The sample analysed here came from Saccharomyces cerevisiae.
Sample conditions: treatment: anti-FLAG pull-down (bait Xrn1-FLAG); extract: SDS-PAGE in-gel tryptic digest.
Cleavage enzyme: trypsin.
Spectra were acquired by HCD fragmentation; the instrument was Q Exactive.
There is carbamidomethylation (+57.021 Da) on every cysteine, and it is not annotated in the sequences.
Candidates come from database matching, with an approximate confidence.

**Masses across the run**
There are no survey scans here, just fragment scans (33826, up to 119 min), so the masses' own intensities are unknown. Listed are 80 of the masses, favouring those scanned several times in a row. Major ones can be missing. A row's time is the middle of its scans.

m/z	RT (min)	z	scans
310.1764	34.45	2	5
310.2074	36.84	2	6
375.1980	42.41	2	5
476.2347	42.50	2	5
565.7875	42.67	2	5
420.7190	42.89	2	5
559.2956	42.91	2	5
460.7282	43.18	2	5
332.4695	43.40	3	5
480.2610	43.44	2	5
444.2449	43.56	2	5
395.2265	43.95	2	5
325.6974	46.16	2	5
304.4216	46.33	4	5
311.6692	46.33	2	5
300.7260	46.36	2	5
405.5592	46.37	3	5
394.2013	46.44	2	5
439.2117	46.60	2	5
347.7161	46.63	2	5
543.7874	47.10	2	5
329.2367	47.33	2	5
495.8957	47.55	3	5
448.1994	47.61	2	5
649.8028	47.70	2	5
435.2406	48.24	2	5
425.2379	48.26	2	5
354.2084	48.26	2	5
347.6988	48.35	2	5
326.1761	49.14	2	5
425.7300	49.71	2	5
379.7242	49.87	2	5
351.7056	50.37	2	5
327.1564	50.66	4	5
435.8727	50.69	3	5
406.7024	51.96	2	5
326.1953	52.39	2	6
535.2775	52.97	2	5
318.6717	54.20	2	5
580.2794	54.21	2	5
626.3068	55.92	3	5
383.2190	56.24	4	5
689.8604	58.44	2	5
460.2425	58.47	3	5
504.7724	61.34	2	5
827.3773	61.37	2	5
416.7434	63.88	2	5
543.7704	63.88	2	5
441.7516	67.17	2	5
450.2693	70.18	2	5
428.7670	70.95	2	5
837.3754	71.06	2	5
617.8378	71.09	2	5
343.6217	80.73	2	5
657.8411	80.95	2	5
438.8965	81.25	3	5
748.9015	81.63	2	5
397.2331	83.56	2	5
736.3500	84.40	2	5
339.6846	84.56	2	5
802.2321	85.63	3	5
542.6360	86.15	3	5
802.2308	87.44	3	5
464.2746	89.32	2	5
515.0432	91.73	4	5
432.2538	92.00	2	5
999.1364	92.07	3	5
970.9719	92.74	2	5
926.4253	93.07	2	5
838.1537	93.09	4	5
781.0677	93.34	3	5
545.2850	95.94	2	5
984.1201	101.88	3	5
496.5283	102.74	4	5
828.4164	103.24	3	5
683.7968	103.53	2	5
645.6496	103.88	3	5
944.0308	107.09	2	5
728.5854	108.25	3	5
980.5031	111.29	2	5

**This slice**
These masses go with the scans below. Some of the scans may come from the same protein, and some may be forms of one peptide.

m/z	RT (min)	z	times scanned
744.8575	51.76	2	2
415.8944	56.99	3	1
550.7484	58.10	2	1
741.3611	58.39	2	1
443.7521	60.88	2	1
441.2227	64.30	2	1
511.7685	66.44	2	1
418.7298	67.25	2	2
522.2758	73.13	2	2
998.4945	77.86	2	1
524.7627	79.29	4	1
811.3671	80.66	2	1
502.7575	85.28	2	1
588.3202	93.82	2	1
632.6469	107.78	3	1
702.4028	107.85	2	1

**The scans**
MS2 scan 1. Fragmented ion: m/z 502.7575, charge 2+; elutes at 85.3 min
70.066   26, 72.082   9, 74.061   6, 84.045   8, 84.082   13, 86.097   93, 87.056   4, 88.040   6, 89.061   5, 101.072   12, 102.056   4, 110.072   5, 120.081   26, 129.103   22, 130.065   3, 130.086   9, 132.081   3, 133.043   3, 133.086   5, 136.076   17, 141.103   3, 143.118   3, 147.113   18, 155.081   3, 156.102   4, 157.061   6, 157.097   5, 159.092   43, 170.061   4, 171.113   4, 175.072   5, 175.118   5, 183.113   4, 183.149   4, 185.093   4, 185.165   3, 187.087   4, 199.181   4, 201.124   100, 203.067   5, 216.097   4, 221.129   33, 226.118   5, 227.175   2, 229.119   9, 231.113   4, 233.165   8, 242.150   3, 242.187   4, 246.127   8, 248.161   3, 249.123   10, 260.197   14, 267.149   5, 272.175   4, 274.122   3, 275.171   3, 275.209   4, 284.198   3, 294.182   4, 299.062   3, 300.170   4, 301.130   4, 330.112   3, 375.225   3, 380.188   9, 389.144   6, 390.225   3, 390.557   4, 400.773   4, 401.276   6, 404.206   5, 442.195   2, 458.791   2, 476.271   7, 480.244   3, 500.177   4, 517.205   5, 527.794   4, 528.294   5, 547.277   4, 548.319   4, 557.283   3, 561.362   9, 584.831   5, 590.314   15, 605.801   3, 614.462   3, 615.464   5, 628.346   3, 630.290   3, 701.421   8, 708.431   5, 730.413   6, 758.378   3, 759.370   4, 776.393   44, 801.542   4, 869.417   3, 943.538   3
Interpretation: DIWNTDLK, probability 0.99
From: DNA topoisomerase 2 (TOP2, P06786)
Assignments: {"y1 +K": 147.113, "y2 +L": 260.197, "y3 +D": 375.225, "y4 +T": 476.271, "y5 +N": 590.314, "y6 +W": 776.393, "b2 +DI": 229.119, "b5 +WNT": 630.290, "y1-H2O": 129.103, "y1-NH3": 130.086, "y2-H2O": 242.187, "y6-H2O": 758.378, "y6-NH3": 759.370, "y6-NH3++": 380.188, "a1": 88.040, "a2": 201.124, "internal NT": 216.097, "internal IW-CO": 272.175, "internal IW": 300.170, "internal WN": 301.130, "internal WNTD": 517.205, "imm(T)": 74.061, "imm(K-NH3)": 84.082, "imm(L/I)": 86.097, "imm(N)": 87.056, "imm(W)": 159.092}

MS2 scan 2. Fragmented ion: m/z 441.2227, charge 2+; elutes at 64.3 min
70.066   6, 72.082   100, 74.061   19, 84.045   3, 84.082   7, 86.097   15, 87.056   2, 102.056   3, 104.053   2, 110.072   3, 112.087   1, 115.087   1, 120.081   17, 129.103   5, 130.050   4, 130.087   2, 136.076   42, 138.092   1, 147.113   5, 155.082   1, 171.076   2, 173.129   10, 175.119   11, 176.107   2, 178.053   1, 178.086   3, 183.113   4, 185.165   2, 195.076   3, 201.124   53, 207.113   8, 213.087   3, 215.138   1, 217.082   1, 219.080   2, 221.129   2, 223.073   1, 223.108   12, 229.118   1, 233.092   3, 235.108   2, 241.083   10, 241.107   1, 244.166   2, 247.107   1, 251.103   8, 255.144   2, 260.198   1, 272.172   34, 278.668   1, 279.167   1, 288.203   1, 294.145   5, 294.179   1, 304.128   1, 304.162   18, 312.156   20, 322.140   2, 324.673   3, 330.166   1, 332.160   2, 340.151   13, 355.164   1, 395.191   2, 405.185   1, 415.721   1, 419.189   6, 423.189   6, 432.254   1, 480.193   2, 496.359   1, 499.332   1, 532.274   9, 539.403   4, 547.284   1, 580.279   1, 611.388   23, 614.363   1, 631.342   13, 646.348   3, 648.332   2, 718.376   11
Interpretation: YSVIDER, probability 0.99
From: Ribosome biogenesis protein NOP53 (NOP53, Q12080)
Assignments: {"y1 +R": 175.119, "y2 +E": 304.162, "y3 +D": 419.189, "y4 +I": 532.274, "y5 +V": 631.342, "y6 +S": 718.376, "b2 +YS": 251.103, "b2-H2O": 233.092, "b3-H2O": 332.160, "a2": 223.108, "internal ID-CO": 201.124, "internal ID": 229.118, "imm(V)": 72.082, "imm(E-H2O)": 84.045, "imm(L/I)": 86.097, "imm(E)": 102.056, "imm(R-NH3)": 112.087, "imm(Y)": 136.076}

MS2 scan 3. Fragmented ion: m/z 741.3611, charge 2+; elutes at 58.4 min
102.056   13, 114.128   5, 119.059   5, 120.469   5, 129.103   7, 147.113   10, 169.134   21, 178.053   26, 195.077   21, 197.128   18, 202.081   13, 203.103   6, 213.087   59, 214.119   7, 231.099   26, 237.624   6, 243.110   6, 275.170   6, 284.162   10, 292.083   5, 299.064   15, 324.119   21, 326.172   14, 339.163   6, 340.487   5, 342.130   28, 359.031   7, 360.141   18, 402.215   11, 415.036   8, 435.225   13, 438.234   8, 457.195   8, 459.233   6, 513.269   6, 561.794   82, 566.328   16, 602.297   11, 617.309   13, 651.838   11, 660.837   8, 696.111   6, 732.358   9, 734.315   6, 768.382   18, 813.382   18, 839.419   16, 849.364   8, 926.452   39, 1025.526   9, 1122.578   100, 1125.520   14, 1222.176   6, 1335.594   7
Interpretation: [Acetyl]-STEPVSASDKYQK, probability 0.99
From: DNA topoisomerase 2 (TOP2, P06786)
Assignments: {"y1 +K": 147.113, "y2 +Q": 275.170, "y3 +Y": 438.234, "y4 +K": 566.328, "y6 +SD": 768.382, "y7 +A": 839.419, "y8 +S": 926.452, "y9 +V": 1025.526, "y9++": 513.269, "y10 +P": 1122.578, "y10++": 561.794, "b2 +[Acetyl]-ST": 231.099, "b3 +E": 360.141, "b4 +P": 457.195, "b12": 1335.594, "y1-H2O": 129.103, "y11-H2O++": 617.309, "b2-H2O": 213.087, "b3-H2O": 342.130, "a1": 102.056, "a2": 203.103, "prec-H2O++": 732.358, "internal PV-CO": 169.134, "internal PV": 197.128, "internal PVS": 284.162, "internal EPV": 326.172}

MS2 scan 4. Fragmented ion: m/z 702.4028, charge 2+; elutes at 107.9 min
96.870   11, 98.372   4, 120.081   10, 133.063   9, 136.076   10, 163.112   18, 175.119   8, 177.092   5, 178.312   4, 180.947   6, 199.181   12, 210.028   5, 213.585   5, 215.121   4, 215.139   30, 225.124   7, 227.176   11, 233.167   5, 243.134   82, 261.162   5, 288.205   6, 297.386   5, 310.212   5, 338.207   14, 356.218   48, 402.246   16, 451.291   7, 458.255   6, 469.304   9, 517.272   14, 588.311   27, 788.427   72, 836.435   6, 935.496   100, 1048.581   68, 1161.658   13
Interpretation: ELILFSLADNIR, probability 0.99
From: DNA topoisomerase 2 (TOP2, P06786)
Assignments: {"y1 +R": 175.119, "y2 +I": 288.205, "y3 +N": 402.246, "y4 +D": 517.272, "y5 +A": 588.311, "y7 +SL": 788.427, "y8 +F": 935.496, "y9 +L": 1048.581, "y10 +I": 1161.658, "b2 +EL": 243.134, "b3 +I": 356.218, "b4 +L": 469.304, "b2-H2O": 225.124, "b3-H2O": 338.207, "b4-H2O": 451.291, "a2": 215.139, "internal LI-CO": 199.181, "internal LI": 227.176, "internal LF-CO": 233.167, "internal LF": 261.162, "imm(F)": 120.081}

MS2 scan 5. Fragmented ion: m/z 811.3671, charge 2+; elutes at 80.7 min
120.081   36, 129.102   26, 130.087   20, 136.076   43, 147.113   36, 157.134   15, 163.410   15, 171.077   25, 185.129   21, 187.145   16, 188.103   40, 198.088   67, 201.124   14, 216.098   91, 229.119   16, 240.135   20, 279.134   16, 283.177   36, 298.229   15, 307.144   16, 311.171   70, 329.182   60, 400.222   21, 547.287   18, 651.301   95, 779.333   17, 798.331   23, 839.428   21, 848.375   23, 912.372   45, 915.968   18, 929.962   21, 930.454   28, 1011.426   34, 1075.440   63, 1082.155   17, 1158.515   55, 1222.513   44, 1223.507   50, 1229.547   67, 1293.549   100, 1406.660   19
Interpretation: NTIAFYNM[Oxidation]PDYEK, probability 0.99
From: DNA topoisomerase 2 (TOP2, P06786)
Assignments: {"y1 +K": 147.113, "y5": 651.301, "y6 +M[Oxidation]": 798.331, "y7 +N": 912.372, "y8 +Y": 1075.440, "y9 +F": 1222.513, "y10 +A": 1293.549, "b2 +NT": 216.098, "b3 +I": 329.182, "b4 +A": 400.222, "b5 +F": 547.287, "y1-H2O": 129.102, "y1-NH3": 130.087, "y7-CH4SO": 848.375, "y9-CH4SO": 1158.515, "y10-CH4SO": 1229.547, "b2-H2O": 198.088, "b3-H2O": 311.171, "a2": 188.103, "internal IA-CO": 157.134, "internal IA": 185.129, "imm(F)": 120.081, "imm(Y)": 136.076, "y9 13C": 1223.507}

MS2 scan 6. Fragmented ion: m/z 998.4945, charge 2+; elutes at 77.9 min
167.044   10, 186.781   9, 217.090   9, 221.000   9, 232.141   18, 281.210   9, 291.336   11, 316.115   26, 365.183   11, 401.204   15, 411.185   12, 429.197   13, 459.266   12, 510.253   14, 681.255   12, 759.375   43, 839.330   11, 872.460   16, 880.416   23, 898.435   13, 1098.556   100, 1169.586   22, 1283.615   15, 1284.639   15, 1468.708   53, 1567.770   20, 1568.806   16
Interpretation: EGEIVGQNAPEIGNENIGR, probability 0.99
From: Protein SQS1 (SQS1, P53866)
Assignments: {"y2 +GR": 232.141, "y4 +NI": 459.266, "y7 +GNE": 759.375, "y8 +I": 872.460, "y10 +PE": 1098.556, "y11 +A": 1169.586, "y12 +N": 1283.615, "y14 +GQ": 1468.708, "y15 +V": 1567.770, "b3 +EGE": 316.115, "b4 +I": 429.197, "b9": 898.435, "b4-H2O": 411.185, "b5-H2O": 510.253, "b9-H2O": 880.416, "a4": 401.204}

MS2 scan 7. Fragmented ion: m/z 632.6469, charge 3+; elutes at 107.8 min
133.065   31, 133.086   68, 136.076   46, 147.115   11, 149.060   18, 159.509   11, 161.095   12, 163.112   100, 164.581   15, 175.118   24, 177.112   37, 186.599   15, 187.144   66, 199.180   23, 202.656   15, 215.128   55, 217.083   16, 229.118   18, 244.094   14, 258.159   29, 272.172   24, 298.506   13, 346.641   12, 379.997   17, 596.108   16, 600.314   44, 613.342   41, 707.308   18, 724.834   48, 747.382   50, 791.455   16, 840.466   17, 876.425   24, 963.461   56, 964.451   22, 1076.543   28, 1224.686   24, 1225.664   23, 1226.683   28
Interpretation: YNSVNEILSEFYYVR, probability 0.99
From: DNA topoisomerase 2 (TOP2, P06786)
Assignments: {"y1 +R": 175.118, "y4 +YYV": 600.314, "y5 +F": 747.382, "y6 +E": 876.425, "y7 +S": 963.461, "y8 +L": 1076.543, "b6": 707.308, "imm(Y)": 136.076}

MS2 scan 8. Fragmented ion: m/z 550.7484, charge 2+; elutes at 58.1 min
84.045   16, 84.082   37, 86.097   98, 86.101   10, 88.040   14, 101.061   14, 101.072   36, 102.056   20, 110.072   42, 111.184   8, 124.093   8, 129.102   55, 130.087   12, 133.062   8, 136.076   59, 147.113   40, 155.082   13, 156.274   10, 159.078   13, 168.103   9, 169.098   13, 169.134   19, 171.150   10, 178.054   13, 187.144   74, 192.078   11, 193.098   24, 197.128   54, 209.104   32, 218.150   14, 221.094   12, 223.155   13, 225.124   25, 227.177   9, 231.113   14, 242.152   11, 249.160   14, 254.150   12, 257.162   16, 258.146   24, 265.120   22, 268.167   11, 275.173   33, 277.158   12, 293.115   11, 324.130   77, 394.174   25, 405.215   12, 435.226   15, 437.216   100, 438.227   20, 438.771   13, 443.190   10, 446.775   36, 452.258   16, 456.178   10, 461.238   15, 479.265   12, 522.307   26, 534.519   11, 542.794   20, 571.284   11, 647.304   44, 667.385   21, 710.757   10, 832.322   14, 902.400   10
Interpretation: [Gln->pyro-Glu]-QLDNGEDGAAK, probability 0.98
From: DNA topoisomerase 2 (TOP2, P06786)
Assignments: {"y1 +K": 147.113, "y2 +A": 218.150, "y5 +DGA": 461.238, "y7 +GE": 647.304, "b2 +[Gln->pyro-Glu]-QL": 225.124, "y1-H2O": 129.102, "y1-NH3": 130.087, "a1": 84.045, "a2": 197.128, "imm(K-NH3)": 84.082, "imm(L/I)": 86.097, "imm(D)": 88.040, "imm(Q)": 101.072, "imm(E)": 102.056}

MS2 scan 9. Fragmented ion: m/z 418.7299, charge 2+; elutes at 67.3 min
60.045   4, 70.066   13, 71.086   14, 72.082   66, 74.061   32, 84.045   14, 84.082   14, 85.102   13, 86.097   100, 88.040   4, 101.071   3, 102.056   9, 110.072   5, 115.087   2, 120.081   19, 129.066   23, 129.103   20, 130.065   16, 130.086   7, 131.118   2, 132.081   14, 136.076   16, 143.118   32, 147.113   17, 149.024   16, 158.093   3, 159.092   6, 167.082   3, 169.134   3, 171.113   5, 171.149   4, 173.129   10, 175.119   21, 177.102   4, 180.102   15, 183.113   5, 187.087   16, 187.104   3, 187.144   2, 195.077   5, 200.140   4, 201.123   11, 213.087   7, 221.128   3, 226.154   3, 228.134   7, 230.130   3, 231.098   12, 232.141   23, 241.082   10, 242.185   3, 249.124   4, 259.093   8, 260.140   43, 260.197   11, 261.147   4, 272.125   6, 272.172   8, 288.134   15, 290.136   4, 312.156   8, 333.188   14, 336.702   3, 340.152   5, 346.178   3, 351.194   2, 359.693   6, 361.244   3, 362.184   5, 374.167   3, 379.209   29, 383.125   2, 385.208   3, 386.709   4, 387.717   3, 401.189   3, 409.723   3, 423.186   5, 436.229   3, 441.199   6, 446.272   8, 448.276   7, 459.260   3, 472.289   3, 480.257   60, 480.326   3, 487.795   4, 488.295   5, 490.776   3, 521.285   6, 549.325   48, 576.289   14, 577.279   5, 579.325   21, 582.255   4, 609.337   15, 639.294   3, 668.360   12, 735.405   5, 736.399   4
Interpretation: TWTSTIK, probability 0.99
From: DNA topoisomerase 2 (TOP2, P06786)
Assignments: {"y1 +K": 147.113, "y2 +I": 260.197, "y3 +T": 361.244, "y4 +S": 448.276, "y5 +T": 549.325, "y6 +W": 735.405, "b2 +TW": 288.134, "y1-H2O": 129.103, "y1-NH3": 130.086, "y2-H2O": 242.185, "y6-NH3++": 359.693, "a1": 74.061, "a2": 260.140, "prec-H2O++": 409.723, "internal TST-H2O": 272.125, "internal TST": 290.136, "imm(S)": 60.045, "imm(K-NH3)": 84.082, "imm(L/I)": 86.097, "imm(W)": 159.092}

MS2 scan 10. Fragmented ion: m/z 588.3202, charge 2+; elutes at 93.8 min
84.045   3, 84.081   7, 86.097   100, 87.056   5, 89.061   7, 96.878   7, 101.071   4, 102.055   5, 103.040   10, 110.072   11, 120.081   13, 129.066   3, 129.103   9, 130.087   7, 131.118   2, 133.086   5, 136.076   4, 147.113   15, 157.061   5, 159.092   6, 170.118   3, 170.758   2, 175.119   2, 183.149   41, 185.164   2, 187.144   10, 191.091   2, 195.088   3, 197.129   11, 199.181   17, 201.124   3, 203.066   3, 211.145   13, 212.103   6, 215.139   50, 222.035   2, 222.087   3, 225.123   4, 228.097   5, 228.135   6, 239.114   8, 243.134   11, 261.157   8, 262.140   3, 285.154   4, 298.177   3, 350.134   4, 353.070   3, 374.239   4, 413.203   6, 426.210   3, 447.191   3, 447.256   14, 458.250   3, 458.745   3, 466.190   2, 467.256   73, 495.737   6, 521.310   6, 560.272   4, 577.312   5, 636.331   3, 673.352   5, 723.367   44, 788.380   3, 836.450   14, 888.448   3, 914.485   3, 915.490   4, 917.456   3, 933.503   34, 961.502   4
Interpretation: EIPISDFINK, probability 0.99
From: DNA topoisomerase 2 (TOP2, P06786)
Assignments: {"y1 +K": 147.113, "y2 +N": 261.157, "y3 +I": 374.239, "y4 +F": 521.310, "y5 +D": 636.331, "y6 +S": 723.367, "y7 +I": 836.450, "y8 +P": 933.503, "y8++": 467.256, "b2 +EI": 243.134, "b8": 915.490, "y1-H2O": 129.103, "y1-NH3": 130.087, "y8-H2O++": 458.250, "y8-NH3++": 458.745, "b2-H2O": 225.123, "a1": 102.055, "a2": 215.139, "internal IP-CO": 183.149, "internal IS": 201.124, "internal SD": 203.066, "internal IP": 211.145, "internal IN": 228.135, "internal PIS": 298.177, "internal SDF": 350.134, "internal PISD": 413.203, "internal PISDF": 560.272, "internal PISDFI": 673.352, "imm(E-H2O)": 84.045, "imm(K-NH3)": 84.081, "imm(L/I)": 86.097, "imm(N)": 87.056, "imm(F)": 120.081}

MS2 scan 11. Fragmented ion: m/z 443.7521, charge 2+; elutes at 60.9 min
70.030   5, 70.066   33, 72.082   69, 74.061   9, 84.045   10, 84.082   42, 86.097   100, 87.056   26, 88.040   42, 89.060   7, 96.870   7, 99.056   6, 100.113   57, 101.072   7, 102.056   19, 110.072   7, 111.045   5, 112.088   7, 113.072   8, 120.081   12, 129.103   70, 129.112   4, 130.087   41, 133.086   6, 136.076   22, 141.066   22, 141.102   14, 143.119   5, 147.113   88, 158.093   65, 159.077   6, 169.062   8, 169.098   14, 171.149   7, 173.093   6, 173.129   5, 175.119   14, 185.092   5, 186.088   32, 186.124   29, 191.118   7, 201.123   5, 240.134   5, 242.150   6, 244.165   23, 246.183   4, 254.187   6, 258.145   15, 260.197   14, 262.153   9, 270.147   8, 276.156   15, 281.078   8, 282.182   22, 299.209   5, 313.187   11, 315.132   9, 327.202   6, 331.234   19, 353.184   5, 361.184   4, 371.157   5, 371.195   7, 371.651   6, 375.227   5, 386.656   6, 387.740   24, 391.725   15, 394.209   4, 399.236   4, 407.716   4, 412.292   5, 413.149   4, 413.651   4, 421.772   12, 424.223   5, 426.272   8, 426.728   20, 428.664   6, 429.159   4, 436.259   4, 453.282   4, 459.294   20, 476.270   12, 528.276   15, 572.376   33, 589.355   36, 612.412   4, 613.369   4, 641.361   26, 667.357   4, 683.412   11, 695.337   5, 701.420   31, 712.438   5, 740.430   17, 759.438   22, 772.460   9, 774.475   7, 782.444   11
Interpretation: NAEIQAIK, probability 0.99
From: DNA topoisomerase 2 (TOP2, P06786)
Assignments: {"y1 +K": 147.113, "y2 +I": 260.197, "y3 +A": 331.234, "y4 +Q": 459.294, "y5 +I": 572.376, "y6 +E": 701.420, "y7 +A": 772.460, "b2 +NA": 186.088, "b3 +E": 315.132, "y1-H2O": 129.103, "y1-NH3": 130.087, "y6-H2O": 683.412, "b2-NH3": 169.062, "a1": 87.056, "a2": 158.093, "internal IQA": 313.187, "internal EIQ-H2O": 353.184, "internal EIQ": 371.195, "internal IQAI": 426.272, "imm(E-H2O)": 84.045, "imm(K-NH3)": 84.082, "imm(L/I)": 86.097, "imm(Q)": 101.072, "imm(E)": 102.056}

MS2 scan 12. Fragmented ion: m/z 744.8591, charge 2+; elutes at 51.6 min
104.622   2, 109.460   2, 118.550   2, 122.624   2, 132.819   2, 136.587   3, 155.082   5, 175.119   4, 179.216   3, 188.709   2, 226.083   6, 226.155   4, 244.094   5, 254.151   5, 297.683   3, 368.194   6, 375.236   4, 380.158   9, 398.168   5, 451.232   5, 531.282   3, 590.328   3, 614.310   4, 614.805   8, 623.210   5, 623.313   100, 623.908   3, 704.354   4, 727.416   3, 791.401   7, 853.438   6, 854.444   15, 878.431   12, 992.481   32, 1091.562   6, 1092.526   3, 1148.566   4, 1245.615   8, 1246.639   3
Interpretation: ENPGVNSSNSGAVTR, probability 0.99
From: RuvB-like protein 1 (RVB1, Q03940)
Assignments: {"y1 +R": 175.119, "y3 +VT": 375.236, "y6 +SGA": 590.328, "y8 +SN": 791.401, "y9 +S": 878.431, "y10 +N": 992.481, "y11 +V": 1091.562, "y12 +G": 1148.566, "y13 +P": 1245.615, "y13++": 623.313, "b2 +EN": 244.094, "b4 +PG": 398.168, "y13-H2O++": 614.310, "y13-NH3++": 614.805, "b2-H2O": 226.083, "b4-H2O": 380.158, "internal PG": 155.082, "internal PGV": 254.151, "internal NPGV": 368.194}

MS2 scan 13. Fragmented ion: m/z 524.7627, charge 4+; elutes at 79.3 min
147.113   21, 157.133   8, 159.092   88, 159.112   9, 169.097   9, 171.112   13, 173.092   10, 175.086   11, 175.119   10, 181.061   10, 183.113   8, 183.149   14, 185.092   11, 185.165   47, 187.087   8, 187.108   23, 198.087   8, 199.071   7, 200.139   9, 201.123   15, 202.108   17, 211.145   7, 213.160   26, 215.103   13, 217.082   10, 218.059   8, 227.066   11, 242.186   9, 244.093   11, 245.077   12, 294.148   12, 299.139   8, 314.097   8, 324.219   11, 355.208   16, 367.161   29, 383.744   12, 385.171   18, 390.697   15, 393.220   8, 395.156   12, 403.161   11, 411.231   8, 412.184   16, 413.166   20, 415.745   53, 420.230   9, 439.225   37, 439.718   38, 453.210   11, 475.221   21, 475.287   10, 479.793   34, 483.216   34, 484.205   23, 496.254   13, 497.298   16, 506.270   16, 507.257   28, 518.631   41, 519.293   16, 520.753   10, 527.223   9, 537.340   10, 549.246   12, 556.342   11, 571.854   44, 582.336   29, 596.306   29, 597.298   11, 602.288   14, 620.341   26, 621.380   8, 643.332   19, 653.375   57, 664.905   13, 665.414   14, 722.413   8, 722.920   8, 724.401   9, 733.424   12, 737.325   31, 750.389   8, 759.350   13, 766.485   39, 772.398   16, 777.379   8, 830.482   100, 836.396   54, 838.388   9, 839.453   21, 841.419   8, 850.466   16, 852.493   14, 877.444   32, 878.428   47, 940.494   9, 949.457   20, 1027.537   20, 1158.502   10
Interpretation: VDEAKPNWESTWAVQHAK, probability 0.99
From: 60S ribosome subunit biogenesis protein NOP8 (NOP8, Q08287)
Assignments: {"y1 +K": 147.113, "y3 +HA": 355.208, "y5 +VQ": 582.336, "y6 +A": 653.375, "y7 +W": 839.453, "y7++": 420.230, "y8 +T": 940.494, "y9 +S": 1027.537, "y13++": 777.379, "y14++ +K": 841.419, "b2 +VD": 215.103, "y2-H2O": 200.139, "y2-NH3": 201.123, "a2": 187.108, "imm(W)": 159.092}

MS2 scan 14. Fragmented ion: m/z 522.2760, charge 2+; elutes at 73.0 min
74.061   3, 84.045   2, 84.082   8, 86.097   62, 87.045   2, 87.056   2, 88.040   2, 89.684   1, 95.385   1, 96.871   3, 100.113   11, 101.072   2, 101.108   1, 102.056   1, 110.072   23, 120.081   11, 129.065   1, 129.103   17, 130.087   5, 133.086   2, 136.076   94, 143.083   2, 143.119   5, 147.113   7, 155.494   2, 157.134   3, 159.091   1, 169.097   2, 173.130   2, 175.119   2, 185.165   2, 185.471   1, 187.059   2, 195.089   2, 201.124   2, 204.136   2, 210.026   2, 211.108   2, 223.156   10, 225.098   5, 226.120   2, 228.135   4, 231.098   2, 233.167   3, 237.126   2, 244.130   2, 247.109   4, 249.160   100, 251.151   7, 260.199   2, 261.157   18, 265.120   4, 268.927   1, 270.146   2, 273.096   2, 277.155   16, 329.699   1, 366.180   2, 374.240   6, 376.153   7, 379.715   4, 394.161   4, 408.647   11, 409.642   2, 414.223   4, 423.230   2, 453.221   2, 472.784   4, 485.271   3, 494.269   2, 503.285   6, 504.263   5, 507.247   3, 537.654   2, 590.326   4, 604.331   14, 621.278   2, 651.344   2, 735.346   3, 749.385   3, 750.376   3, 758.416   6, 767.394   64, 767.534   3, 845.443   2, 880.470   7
Interpretation: YIYTELNK, probability 0.99
From: DNA topoisomerase 2 (TOP2, P06786)
Assignments: {"y1 +K": 147.113, "y2 +N": 261.157, "y3 +L": 374.240, "y4 +E": 503.285, "y5 +T": 604.331, "y6 +Y": 767.394, "b2 +YI": 277.155, "y1-H2O": 129.103, "y1-NH3": 130.087, "y2-NH3": 244.130, "y4-H2O": 485.271, "y6-H2O": 749.385, "a2": 249.160, "internal LN": 228.135, "internal TE": 231.098, "internal YT-CO": 237.126, "internal YT-H2O": 247.109, "internal YT": 265.120, "internal YTE-H2O": 376.153, "internal YTE": 394.161, "internal IYTE": 507.247, "imm(T)": 74.061, "imm(E-H2O)": 84.045, "imm(K-NH3)": 84.082, "imm(L/I)": 86.097, "imm(N)": 87.056, "imm(K)": 101.108, "imm(E)": 102.056, "imm(Y)": 136.076}

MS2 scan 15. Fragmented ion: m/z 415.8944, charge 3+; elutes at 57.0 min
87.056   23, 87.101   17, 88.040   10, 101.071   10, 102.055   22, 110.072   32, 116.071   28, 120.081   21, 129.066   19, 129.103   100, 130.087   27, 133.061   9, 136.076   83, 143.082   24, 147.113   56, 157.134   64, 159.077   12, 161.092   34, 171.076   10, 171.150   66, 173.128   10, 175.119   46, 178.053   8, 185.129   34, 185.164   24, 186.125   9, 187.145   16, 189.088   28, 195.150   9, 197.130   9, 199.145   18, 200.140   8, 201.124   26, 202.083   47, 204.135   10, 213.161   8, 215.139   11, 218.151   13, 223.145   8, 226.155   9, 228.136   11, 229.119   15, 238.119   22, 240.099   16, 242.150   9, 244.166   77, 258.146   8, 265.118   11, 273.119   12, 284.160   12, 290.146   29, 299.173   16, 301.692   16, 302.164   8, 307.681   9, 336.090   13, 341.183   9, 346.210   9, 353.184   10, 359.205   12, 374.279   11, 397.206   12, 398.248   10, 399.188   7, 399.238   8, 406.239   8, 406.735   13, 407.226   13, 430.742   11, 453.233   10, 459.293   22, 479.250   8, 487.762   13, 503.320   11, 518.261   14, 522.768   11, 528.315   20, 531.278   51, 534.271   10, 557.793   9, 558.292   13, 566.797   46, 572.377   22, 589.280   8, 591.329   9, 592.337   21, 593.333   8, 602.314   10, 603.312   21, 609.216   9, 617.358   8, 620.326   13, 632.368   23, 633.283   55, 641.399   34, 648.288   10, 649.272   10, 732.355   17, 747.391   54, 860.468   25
Interpretation: LASNLDEEKVK, probability 0.99
From: Protein SCP160 (SCP160, P06105)
Assignments: {"y1 +K": 147.113, "y3 +KV": 374.279, "y4 +E": 503.320, "y5 +E": 632.368, "y6 +D": 747.391, "y7 +L": 860.468, "y7++": 430.742, "y8++ +N": 487.762, "y9++ +S": 531.278, "y10++ +A": 566.797, "b2 +LA": 185.129, "y1-H2O": 129.103, "y1-NH3": 130.087, "y5-H2O++": 307.681, "y8-NH3++": 479.250, "y9-NH3++": 522.768, "y10-H2O++": 557.793, "a2": 157.134, "a3": 244.166, "internal ASN": 273.119, "imm(N)": 87.056, "imm(D)": 88.040, "imm(E)": 102.055}

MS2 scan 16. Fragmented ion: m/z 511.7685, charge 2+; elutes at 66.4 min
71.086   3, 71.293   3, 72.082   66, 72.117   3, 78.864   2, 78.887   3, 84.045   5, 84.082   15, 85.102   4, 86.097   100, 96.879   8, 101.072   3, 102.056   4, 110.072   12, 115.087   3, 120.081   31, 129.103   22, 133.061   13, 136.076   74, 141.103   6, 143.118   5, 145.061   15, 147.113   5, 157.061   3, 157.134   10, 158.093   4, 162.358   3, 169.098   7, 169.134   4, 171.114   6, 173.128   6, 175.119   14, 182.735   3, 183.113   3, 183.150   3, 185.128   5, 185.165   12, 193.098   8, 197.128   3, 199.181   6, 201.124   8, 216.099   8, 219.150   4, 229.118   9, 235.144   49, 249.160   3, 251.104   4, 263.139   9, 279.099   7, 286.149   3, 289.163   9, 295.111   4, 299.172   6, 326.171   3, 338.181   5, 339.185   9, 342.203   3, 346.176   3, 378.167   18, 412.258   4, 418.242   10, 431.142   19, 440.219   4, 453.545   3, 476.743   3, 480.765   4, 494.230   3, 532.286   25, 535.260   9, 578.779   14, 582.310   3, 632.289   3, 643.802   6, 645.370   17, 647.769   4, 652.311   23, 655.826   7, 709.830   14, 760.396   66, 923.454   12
Interpretation: VYDINGSVR, probability 0.99
From: DNA topoisomerase 2 (TOP2, P06786)
Assignments: {"y1 +R": 175.119, "y4 +GSV": 418.242, "y5 +N": 532.286, "y6 +I": 645.370, "y7 +D": 760.396, "y8 +Y": 923.454, "b2 +VY": 263.139, "b3 +D": 378.167, "y1-NH3": 158.093, "a2": 235.144, "internal GS": 145.061, "internal DI-CO": 201.124, "internal DI": 229.118, "internal YD-CO": 251.104, "internal YD": 279.099, "imm(V)": 72.082, "imm(L/I)": 86.097, "imm(Y)": 136.076}

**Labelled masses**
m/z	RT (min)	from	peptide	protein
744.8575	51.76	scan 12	ENPGVNSSNSGAVTR	RVB1
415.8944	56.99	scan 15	LASNLDEEKVK	SCP160
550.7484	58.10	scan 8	[Gln->pyro-Glu]-QLDNGEDGAAK	TOP2
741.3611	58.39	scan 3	[Acetyl]-STEPVSASDKYQK	TOP2
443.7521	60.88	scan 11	NAEIQAIK	TOP2
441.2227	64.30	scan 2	YSVIDER	NOP53
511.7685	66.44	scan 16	VYDINGSVR	TOP2
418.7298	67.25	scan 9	TWTSTIK	TOP2
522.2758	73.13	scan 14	YIYTELNK	TOP2
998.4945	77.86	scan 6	EGEIVGQNAPEIGNENIGR	SQS1
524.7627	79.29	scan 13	VDEAKPNWESTWAVQHAK	NOP8
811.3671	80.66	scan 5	NTIAFYNM[Oxidation]PDYEK	TOP2
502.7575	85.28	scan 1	DIWNTDLK	TOP2
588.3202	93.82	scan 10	EIPISDFINK	TOP2
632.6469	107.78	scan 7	YNSVNEILSEFYYVR	TOP2
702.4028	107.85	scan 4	ELILFSLADNIR	TOP2

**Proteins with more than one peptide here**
- Scans 1, 3, 4, 5, 7, 8, 9, 10, 11, 14 and 16: 11 peptides of DNA topoisomerase 2 (TOP2, P06786). These scans cover residues 2-14, 223-231, 263-273, 492-499, 574-586, 669-690, 782-789, 907-913, 987-1001 and 1153-1160 of its 1428 residues.